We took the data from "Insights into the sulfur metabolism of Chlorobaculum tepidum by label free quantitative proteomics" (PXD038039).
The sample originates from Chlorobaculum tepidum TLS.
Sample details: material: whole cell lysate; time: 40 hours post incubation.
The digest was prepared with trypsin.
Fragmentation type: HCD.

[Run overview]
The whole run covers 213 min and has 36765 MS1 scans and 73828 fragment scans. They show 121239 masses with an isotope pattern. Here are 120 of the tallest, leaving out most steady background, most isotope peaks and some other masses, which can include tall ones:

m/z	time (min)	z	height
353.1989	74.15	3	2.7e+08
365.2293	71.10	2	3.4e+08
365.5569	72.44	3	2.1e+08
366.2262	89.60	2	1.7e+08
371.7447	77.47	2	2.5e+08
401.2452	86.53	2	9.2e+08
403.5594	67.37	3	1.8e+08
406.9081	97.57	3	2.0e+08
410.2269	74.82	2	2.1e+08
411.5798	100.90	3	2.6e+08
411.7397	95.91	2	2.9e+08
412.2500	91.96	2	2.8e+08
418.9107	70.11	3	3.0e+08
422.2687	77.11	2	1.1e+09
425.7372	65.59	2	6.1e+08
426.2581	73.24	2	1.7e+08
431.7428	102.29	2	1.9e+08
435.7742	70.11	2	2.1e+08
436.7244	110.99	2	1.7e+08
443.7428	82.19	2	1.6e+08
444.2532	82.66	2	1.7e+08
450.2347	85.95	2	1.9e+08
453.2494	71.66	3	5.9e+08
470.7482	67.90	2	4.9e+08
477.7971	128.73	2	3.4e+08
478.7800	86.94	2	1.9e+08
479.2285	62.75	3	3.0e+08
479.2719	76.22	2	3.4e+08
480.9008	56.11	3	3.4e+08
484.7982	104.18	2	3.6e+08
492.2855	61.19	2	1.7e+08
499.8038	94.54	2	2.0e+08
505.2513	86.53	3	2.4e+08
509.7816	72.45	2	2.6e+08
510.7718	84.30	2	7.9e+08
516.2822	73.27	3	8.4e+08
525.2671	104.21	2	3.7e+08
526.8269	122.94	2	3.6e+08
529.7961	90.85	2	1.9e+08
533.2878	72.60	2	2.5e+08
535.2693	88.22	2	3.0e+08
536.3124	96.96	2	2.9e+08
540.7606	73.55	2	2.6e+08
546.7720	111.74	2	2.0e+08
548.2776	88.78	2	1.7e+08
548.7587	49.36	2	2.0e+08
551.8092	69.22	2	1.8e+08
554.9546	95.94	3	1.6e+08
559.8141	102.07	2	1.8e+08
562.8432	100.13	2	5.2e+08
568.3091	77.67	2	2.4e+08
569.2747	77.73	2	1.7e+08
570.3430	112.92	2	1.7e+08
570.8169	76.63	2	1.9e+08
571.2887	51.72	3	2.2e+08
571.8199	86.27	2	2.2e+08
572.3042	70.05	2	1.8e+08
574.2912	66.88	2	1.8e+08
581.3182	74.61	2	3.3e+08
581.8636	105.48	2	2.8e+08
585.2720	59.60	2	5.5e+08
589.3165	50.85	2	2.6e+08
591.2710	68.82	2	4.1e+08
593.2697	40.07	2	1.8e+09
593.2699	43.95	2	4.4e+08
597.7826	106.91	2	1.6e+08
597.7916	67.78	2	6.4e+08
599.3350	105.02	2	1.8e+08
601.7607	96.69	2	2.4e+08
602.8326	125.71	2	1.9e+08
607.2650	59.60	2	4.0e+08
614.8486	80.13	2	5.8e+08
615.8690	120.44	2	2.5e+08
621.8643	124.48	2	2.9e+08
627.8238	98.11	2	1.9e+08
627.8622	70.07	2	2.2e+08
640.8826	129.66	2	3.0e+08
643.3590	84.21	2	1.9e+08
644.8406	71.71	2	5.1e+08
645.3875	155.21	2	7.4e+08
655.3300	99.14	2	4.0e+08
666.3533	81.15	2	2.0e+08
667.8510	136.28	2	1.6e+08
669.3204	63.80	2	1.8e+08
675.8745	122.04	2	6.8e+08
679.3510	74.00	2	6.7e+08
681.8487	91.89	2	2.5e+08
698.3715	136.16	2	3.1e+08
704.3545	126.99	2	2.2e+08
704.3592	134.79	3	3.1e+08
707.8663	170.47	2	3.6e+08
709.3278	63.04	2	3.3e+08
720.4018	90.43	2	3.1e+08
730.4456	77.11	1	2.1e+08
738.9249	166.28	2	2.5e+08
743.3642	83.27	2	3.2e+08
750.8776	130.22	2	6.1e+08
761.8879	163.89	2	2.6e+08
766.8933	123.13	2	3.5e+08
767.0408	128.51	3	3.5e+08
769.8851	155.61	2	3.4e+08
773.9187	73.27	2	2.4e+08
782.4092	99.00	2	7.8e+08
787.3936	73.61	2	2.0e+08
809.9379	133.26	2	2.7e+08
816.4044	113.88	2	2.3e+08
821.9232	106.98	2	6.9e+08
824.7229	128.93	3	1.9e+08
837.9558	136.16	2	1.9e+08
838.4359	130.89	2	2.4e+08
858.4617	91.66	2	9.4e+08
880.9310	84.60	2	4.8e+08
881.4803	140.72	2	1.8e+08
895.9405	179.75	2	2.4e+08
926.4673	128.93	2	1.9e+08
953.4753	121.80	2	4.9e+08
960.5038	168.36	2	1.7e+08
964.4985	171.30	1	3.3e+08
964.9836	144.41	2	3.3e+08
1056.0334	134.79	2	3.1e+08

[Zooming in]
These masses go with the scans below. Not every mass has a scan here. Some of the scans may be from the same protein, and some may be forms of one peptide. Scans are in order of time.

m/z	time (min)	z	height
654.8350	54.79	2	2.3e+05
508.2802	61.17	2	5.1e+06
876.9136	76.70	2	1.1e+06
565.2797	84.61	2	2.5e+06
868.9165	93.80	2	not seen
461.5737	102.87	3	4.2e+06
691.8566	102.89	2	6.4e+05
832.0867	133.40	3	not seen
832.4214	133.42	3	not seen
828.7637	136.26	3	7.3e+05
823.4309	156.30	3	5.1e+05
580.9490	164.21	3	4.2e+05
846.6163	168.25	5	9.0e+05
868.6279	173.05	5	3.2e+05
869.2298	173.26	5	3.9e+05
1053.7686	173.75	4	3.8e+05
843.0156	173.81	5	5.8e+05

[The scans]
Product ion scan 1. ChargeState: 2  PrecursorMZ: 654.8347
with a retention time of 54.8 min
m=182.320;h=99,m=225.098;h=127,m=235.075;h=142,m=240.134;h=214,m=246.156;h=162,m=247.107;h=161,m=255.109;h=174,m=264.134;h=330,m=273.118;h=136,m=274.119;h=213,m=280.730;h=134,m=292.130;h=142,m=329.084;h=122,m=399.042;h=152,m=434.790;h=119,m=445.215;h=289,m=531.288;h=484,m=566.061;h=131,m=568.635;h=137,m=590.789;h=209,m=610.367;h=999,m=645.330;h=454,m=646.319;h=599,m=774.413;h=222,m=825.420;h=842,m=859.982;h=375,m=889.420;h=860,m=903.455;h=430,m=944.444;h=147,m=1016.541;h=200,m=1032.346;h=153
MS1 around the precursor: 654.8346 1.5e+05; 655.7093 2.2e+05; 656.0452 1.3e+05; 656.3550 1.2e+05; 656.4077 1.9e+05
Interpreted peaks: -
First choice: unknown

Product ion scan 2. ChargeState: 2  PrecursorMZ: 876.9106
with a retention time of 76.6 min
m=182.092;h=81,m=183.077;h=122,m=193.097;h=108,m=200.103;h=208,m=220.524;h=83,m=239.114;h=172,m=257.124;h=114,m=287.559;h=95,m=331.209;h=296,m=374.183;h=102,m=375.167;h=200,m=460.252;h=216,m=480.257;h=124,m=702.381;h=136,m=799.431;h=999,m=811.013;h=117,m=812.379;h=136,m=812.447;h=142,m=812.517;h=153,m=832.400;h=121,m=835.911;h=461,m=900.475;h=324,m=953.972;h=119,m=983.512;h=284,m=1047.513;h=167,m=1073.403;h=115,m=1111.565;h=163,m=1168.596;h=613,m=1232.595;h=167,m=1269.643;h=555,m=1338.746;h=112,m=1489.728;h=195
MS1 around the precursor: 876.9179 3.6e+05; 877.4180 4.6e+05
Interpreted peaks:
182.092  b2-H2O
183.077  b2-NH3
200.103  b2
239.114  b3-H2O
257.124  b3
331.209  y3
460.252  y4
702.381  y6
799.431  y7
900.475  y8
983.512  y9-CH4SO
1047.513  y9
1168.596  y11-CH4SO
1232.595  y11
1269.643  y12-CH4SO
1489.728  y14-CH4SO
First choice: QAGYTGQM(+15.99)TPLEEGVR - firm
From: ADP-L-glycero-D-manno-heptose-6-epimerase (rfaD, Q8KCZ9)

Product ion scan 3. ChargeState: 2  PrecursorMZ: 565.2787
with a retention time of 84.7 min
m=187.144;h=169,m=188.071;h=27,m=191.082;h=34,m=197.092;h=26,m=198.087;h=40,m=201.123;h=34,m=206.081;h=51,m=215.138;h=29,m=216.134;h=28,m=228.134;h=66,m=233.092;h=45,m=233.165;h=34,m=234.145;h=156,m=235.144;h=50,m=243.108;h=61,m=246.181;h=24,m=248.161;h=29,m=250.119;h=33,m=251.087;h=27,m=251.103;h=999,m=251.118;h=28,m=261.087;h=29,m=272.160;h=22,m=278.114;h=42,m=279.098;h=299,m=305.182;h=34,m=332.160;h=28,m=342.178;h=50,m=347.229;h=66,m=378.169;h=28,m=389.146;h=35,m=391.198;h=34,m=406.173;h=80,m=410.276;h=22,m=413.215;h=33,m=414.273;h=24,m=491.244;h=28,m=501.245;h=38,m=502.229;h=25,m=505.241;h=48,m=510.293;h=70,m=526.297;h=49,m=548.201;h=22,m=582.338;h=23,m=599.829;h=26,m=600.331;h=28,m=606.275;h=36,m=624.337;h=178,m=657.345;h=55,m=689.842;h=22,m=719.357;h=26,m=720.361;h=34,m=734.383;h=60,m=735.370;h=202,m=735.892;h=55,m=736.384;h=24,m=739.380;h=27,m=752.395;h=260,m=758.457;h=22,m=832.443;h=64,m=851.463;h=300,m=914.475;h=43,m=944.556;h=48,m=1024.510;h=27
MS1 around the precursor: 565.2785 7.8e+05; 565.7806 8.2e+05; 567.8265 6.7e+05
Interpreted peaks:
201.123  LS internal
216.134  y2-H2O
228.134  VQ internal
234.145  y2
243.108  QN internal
250.119  NY-CO internal
251.103  a2
261.087  b2-H2O
278.114  NY internal
279.098  b2
342.178  VQN internal
347.229  y3
378.169  b3
391.198  YVQ internal
406.173  QNY internal
505.241  YVQN internal
510.293  y4
624.337  y5
734.383  y6-H2O
735.370  y6-NH3
752.395  y6
851.463  y7
First choice: DYVQNYLSK - firm
From: ADP-L-glycero-D-manno-heptose-6-epimerase (rfaD, Q8KCZ9)

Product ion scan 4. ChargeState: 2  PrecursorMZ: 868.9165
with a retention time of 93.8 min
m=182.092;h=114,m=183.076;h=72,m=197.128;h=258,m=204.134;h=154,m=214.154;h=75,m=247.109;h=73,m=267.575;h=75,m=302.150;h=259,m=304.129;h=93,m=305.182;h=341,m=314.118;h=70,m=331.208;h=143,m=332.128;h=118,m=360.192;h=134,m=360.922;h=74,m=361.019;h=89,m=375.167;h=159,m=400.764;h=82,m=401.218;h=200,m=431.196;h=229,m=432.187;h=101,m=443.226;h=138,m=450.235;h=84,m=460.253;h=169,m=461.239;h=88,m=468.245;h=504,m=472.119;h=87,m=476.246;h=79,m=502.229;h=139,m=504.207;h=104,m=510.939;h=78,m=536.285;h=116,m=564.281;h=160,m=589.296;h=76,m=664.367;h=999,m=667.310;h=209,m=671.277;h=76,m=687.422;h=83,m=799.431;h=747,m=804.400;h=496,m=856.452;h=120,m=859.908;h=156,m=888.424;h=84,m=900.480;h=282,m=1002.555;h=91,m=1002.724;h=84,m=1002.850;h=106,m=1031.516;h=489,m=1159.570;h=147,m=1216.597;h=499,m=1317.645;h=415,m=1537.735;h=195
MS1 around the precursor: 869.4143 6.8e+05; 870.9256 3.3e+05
Relative to scan 2, this peptide measures about 15.99 Da lighter. Recurring here: scan 2's y3, y4, y7 and y8. Shifted by that mass: that scan's y9 to 1031.516, y11 to 1216.597.
Interpreted peaks:
182.092  b2-H2O
183.076  b2-NH3
331.208  y3
443.226  y4-NH3
460.253  y4
504.207  b5-NH3
589.296  y5
799.431  y7
859.908  precursor-H2O++
900.480  y8
1031.516  y9
1159.570  y10
1216.597  y11
1317.645  y12
1537.735  y14
First choice: QAGYTGQMTPLEEGVR - firm
From: ADP-L-glycero-D-manno-heptose-6-epimerase (rfaD, Q8KCZ9)

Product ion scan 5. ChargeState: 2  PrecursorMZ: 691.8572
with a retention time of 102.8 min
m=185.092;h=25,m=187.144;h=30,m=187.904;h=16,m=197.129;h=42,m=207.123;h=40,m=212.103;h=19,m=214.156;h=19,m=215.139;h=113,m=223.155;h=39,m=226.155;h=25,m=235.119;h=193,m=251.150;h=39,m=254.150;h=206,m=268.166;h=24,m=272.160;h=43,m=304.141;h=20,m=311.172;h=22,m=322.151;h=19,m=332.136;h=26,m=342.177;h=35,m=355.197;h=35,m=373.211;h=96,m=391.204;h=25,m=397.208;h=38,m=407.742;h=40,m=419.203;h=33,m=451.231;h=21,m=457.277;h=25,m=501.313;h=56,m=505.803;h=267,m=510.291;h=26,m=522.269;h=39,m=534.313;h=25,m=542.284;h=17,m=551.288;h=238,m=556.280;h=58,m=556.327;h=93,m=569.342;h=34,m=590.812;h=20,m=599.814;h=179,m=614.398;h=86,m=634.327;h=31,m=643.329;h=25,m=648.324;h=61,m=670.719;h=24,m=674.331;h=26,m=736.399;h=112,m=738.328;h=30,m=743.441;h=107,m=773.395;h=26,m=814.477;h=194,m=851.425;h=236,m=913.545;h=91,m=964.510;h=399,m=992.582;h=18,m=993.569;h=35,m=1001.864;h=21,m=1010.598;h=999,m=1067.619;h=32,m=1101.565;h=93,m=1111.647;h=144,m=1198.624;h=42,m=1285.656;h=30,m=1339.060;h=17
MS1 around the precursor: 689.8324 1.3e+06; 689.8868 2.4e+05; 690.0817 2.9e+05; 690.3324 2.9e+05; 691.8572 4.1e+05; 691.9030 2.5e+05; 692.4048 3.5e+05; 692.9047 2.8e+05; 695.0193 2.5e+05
Interpreted peaks:
185.092  b2
254.150  a3
304.141  SPH-H2O internal
322.151  SPH internal
419.203  b4
451.231  y3
522.269  y4
542.284  y9-H2O++
551.288  y9++
590.812  y10-H2O++
599.814  y10++
634.327  y11-H2O++
643.329  y11++
736.399  y6
851.425  y7
964.510  y8
1101.565  y9
1198.624  y10
1285.656  y11
First choice: PSPHLDTLAFER - firm
From: ADP-L-glycero-D-manno-heptose-6-epimerase (rfaD, Q8KCZ9)

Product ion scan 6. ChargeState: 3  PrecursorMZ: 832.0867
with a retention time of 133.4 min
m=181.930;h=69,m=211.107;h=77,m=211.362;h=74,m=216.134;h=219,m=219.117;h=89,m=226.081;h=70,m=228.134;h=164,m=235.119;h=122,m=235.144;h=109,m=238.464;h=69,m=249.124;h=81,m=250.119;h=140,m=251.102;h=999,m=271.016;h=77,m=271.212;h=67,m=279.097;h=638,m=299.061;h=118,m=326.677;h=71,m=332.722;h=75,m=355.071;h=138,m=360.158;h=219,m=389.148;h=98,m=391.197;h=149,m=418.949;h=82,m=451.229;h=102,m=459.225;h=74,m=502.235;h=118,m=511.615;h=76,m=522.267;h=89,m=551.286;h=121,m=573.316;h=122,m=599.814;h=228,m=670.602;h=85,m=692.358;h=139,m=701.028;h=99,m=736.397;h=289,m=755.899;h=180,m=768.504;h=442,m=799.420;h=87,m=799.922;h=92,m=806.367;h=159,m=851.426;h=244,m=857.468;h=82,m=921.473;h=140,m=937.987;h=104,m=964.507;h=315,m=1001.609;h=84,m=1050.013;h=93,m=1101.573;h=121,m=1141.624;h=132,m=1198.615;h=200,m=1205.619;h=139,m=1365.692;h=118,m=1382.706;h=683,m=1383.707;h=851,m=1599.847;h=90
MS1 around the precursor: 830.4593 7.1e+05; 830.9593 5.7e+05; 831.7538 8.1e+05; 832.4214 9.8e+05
Interpreted peaks:
216.134  SK internal
228.134  VQ internal
235.119  PH internal
251.102  a2
279.097  b2
360.158  b3-H2O
391.197  YVQ internal
451.229  y3
522.267  y4
551.286  y9++
599.814  y10++
736.397  y6
755.899  y13++
799.420  y14++
799.922  y14++ iso1
851.426  y7
964.507  y8
1101.573  y9
1198.615  y10
1365.692  y12-NH3
1382.706  y12
1383.707  y12 iso1
First choice: DYVQNYLSKPSPHLDTLAFER with an M+1 precursor - firm
From: ADP-L-glycero-D-manno-heptose-6-epimerase (rfaD, Q8KCZ9)

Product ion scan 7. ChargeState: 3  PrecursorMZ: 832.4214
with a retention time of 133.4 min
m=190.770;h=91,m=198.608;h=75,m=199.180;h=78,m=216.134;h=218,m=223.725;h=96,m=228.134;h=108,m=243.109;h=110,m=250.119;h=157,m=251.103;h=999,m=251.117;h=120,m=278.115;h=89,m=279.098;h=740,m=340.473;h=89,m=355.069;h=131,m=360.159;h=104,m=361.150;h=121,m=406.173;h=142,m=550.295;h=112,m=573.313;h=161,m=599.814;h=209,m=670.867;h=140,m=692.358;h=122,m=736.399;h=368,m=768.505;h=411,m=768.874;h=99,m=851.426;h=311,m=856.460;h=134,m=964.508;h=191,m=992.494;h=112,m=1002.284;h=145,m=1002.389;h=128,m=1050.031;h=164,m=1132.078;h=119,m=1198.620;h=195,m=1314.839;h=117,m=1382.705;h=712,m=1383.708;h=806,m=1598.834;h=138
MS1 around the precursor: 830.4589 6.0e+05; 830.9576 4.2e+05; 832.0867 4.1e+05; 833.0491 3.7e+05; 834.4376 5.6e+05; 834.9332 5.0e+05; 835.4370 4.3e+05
Interpreted peaks:
216.134  SK internal
228.134  VQ internal
243.109  QN internal
250.119  NY-CO internal
251.103  a2
278.115  NY internal
279.098  b2
360.159  b3-H2O
406.173  QNY internal
599.814  y10++
736.399  y6
851.426  y7
964.508  y8
1050.031  y18-NH3++
1198.620  y10
1382.705  y12
1383.708  y12 iso1
First choice: DYVQNYLSKPSPHLDTLAFER with an M+2 precursor - good
From: ADP-L-glycero-D-manno-heptose-6-epimerase (rfaD, Q8KCZ9)

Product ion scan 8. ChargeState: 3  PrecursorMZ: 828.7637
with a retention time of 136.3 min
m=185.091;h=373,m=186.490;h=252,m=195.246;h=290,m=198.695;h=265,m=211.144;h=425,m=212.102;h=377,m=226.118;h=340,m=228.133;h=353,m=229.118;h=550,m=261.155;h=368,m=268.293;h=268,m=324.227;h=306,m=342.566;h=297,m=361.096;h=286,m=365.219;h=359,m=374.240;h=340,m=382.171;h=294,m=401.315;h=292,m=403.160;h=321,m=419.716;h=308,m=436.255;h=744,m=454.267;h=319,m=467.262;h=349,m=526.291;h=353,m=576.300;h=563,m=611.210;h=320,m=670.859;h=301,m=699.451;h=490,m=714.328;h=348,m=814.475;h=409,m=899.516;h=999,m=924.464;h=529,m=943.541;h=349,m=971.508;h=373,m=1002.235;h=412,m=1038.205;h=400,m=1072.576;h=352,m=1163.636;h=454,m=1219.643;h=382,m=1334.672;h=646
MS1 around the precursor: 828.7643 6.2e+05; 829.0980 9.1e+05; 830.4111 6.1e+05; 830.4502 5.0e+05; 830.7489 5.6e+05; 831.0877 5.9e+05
Interpreted peaks:
229.118  b2
699.451  y6
814.475  y7
924.464  b9
First choice: IDAVIHM(+15.99)GAISSTTEQDANLLLR - tentative
From: ADP-L-glycero-D-manno-heptose-6-epimerase (rfaD, Q8KCZ9), if the peptide is right

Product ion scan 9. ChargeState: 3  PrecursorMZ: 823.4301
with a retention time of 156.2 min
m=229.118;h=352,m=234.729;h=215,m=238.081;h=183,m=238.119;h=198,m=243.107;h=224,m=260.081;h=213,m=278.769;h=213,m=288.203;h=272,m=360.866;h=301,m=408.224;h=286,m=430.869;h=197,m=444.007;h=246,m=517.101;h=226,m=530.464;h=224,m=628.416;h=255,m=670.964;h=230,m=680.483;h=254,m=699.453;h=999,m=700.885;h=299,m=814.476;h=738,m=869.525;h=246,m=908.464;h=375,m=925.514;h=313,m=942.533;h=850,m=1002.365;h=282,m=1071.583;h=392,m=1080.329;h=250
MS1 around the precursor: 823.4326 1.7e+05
Interpreted peaks:
229.118  b2
288.203  y2
628.416  y5
699.453  y6
814.476  y7
908.464  b9
925.514  y8-NH3
942.533  y8
1071.583  y9
First choice: IDAVIHMGAISSTTEQDANLLLR - good
From: ADP-L-glycero-D-manno-heptose-6-epimerase (rfaD, Q8KCZ9)

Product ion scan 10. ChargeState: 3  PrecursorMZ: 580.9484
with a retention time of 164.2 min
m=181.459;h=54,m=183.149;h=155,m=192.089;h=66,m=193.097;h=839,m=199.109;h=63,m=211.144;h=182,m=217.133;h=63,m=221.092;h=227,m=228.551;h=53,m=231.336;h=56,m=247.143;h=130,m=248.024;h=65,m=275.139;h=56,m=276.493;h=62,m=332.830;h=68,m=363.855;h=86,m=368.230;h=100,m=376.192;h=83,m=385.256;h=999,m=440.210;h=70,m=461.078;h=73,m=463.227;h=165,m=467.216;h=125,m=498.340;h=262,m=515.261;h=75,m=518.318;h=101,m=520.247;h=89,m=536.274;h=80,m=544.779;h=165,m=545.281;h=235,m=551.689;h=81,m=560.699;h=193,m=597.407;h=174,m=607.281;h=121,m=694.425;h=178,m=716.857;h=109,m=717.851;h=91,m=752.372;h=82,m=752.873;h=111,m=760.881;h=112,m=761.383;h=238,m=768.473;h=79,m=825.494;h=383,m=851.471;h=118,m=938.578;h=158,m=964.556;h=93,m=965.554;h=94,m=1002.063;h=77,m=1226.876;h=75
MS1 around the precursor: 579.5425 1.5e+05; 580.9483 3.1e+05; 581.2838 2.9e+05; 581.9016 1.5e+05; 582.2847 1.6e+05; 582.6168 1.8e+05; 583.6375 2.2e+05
Interpreted peaks: -
First choice: unknown

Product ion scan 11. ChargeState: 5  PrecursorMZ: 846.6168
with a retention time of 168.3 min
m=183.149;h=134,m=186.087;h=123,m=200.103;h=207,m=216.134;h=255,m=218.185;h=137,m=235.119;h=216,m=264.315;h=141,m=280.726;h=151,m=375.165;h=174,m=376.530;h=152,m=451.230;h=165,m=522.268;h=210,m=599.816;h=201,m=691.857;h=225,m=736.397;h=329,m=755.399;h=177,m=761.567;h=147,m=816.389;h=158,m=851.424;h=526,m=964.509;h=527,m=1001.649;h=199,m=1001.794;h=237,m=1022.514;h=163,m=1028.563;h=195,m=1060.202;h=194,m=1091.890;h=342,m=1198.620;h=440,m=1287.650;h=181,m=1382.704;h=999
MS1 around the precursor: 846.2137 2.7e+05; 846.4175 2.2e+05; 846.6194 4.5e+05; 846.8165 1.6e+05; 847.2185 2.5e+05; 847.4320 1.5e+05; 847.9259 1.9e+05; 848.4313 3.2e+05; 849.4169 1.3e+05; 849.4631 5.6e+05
Interpreted peaks:
186.087  GQ internal
200.103  b2
216.134  SK internal
235.119  PH internal
451.230  y3
522.268  y4
599.816  y10++
691.857  y12++
736.397  y6
851.424  y7
964.509  y8
1091.890  y28+++
1198.620  y10
1382.704  y12
First choice: QAGYTGQM(+15.99)TPLEEGVRDYVQNYLSKPSPHLDTLAFER with an M+2 precursor - good
From: ADP-L-glycero-D-manno-heptose-6-epimerase (rfaD, Q8KCZ9)

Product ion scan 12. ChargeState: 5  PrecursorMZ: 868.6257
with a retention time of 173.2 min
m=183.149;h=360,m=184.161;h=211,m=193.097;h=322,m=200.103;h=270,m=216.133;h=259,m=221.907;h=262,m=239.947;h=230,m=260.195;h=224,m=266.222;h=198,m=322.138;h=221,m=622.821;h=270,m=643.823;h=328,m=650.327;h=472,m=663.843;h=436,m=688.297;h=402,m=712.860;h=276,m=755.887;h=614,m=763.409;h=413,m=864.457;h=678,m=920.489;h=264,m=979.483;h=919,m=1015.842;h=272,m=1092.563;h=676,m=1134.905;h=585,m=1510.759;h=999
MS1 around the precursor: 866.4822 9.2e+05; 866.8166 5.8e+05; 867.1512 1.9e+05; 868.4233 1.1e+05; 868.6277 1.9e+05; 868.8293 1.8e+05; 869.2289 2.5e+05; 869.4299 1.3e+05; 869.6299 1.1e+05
Interpreted peaks:
200.103  b2
216.133  SK internal
322.138  GYT internal
650.327  y5
663.843  y11++
688.297  b7-H2O
755.887  y13++
763.409  y6
864.457  y7
979.483  y8
1092.563  y9
1510.759  y13
First choice: QAGYTGQMTPLEEGVRDYVQNYLSKPSPHLDTLAFERQ - tentative
From: ADP-L-glycero-D-manno-heptose-6-epimerase (rfaD, Q8KCZ9), if the peptide is right

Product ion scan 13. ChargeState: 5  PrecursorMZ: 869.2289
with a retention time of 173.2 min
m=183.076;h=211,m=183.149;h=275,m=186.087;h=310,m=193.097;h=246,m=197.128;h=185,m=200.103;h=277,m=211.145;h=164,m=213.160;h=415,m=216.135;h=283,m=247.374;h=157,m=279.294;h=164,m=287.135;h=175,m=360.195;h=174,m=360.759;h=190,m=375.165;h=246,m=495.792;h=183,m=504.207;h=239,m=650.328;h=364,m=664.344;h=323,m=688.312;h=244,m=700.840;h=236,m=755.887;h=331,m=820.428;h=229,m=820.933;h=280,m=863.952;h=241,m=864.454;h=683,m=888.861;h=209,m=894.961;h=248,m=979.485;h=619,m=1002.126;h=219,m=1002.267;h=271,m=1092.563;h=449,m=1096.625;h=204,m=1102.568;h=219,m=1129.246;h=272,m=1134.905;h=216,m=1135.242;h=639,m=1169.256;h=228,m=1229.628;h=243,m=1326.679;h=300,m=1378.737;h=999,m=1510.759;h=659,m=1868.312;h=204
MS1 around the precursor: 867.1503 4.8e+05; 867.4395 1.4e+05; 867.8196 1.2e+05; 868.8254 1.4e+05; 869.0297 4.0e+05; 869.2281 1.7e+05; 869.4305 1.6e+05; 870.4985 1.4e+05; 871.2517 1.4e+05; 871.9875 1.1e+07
Interpreted peaks:
183.076  b2-NH3
200.103  b2
287.135  TGQ internal
504.207  b5-NH3
650.328  y5
688.312  b7-H2O
755.887  y13++
864.454  y7
979.485  y8
1092.563  y9
1229.628  y10
1326.679  y11
1510.759  y13
First choice: QAGYTGQMTPLEEGVRDYVQNYLSKPSPHLDTLAFERQ with an M+3 precursor - tentative
From: ADP-L-glycero-D-manno-heptose-6-epimerase (rfaD, Q8KCZ9), if the peptide is right

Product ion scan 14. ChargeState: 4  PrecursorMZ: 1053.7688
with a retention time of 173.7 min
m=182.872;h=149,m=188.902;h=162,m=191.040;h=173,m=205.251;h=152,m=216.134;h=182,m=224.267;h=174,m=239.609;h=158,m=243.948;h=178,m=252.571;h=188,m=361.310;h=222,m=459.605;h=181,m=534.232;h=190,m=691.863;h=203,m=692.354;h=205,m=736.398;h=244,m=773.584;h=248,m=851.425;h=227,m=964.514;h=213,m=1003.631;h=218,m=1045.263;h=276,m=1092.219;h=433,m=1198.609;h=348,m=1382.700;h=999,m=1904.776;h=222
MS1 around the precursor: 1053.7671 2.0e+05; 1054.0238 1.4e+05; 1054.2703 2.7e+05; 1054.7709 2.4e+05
Interpreted peaks:
691.863  y12++
736.398  y6
851.425  y7
964.514  y8
1198.609  y10
1382.700  y12
First choice: QAGYTGQMTPLEEGVRDYVQNYLSKPSPHLDTLAFER with an M+1 precursor - tentative
From: ADP-L-glycero-D-manno-heptose-6-epimerase (rfaD, Q8KCZ9), if the peptide is right

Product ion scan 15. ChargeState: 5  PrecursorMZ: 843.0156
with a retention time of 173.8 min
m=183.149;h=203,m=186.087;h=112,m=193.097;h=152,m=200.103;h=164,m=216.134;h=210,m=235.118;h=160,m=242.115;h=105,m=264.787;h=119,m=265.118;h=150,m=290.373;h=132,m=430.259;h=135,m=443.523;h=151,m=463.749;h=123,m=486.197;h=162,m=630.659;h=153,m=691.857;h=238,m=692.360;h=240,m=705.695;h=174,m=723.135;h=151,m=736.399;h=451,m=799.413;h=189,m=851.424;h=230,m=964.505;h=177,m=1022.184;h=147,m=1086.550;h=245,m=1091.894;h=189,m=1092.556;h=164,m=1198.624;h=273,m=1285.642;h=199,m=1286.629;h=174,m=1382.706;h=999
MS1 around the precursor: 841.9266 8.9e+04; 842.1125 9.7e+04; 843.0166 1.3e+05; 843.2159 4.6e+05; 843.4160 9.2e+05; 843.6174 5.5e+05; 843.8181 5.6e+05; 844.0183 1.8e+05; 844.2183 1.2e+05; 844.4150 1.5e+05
Against scan 5, the neutral mass is about 2828.34 Da heavier. Recurring here: scan 5's y6, y7, y8, y10 and y11.
Interpreted peaks:
186.087  GQ internal
200.103  b2
216.134  SK internal
235.118  PH internal
265.118  YT internal
691.857  y12++
692.360  y12++ iso1
736.399  y6
799.413  y14++
851.424  y7
964.505  y8
1091.894  y28+++
1198.624  y10
1285.642  y11
1382.706  y12
First choice: QAGYTGQMTPLEEGVRDYVQNYLSKPSPHLDTLAFER - good
From: ADP-L-glycero-D-manno-heptose-6-epimerase (rfaD, Q8KCZ9)

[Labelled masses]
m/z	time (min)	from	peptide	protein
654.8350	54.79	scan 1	unassigned	-
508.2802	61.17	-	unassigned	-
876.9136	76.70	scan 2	QAGYTGQM(+15.99)TPLEEGVR	rfaD
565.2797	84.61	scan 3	DYVQNYLSK	rfaD
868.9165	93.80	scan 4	QAGYTGQMTPLEEGVR	rfaD
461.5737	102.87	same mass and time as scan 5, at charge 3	PSPHLDTLAFER	rfaD
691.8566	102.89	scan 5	PSPHLDTLAFER	rfaD
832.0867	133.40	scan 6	DYVQNYLSKPSPHLDTLAFER with an M+1 precursor	rfaD
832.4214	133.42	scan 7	DYVQNYLSKPSPHLDTLAFER with an M+2 precursor	rfaD
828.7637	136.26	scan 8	IDAVIHM(+15.99)GAISSTTEQDANLLLR (uncertain)	rfaD, if the peptide is right
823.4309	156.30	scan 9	IDAVIHMGAISSTTEQDANLLLR	rfaD
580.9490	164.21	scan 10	unassigned	-
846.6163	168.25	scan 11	QAGYTGQM(+15.99)TPLEEGVRDYVQNYLSKPSPHLDTLAFER with an M+2 precursor	rfaD
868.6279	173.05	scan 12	QAGYTGQMTPLEEGVRDYVQNYLSKPSPHLDTLAFERQ (uncertain)	rfaD, if the peptide is right
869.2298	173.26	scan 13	QAGYTGQMTPLEEGVRDYVQNYLSKPSPHLDTLAFERQ with an M+3 precursor (uncertain)	rfaD, if the peptide is right
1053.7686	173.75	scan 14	QAGYTGQMTPLEEGVRDYVQNYLSKPSPHLDTLAFER with an M+1 precursor (uncertain)	rfaD, if the peptide is right
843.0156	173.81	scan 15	QAGYTGQMTPLEEGVRDYVQNYLSKPSPHLDTLAFER	rfaD

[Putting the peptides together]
- Scans 2, 3, 4, 5, 6, 7, 9, 11 and 15: 6 peptides of ADP-L-glycero-D-manno-heptose-6-epimerase (rfaD, Q8KCZ9). These scans cover residues 70-92 and 295-331 of its 332 residues. Scans 8, 12, 13 and 14 may belong here too.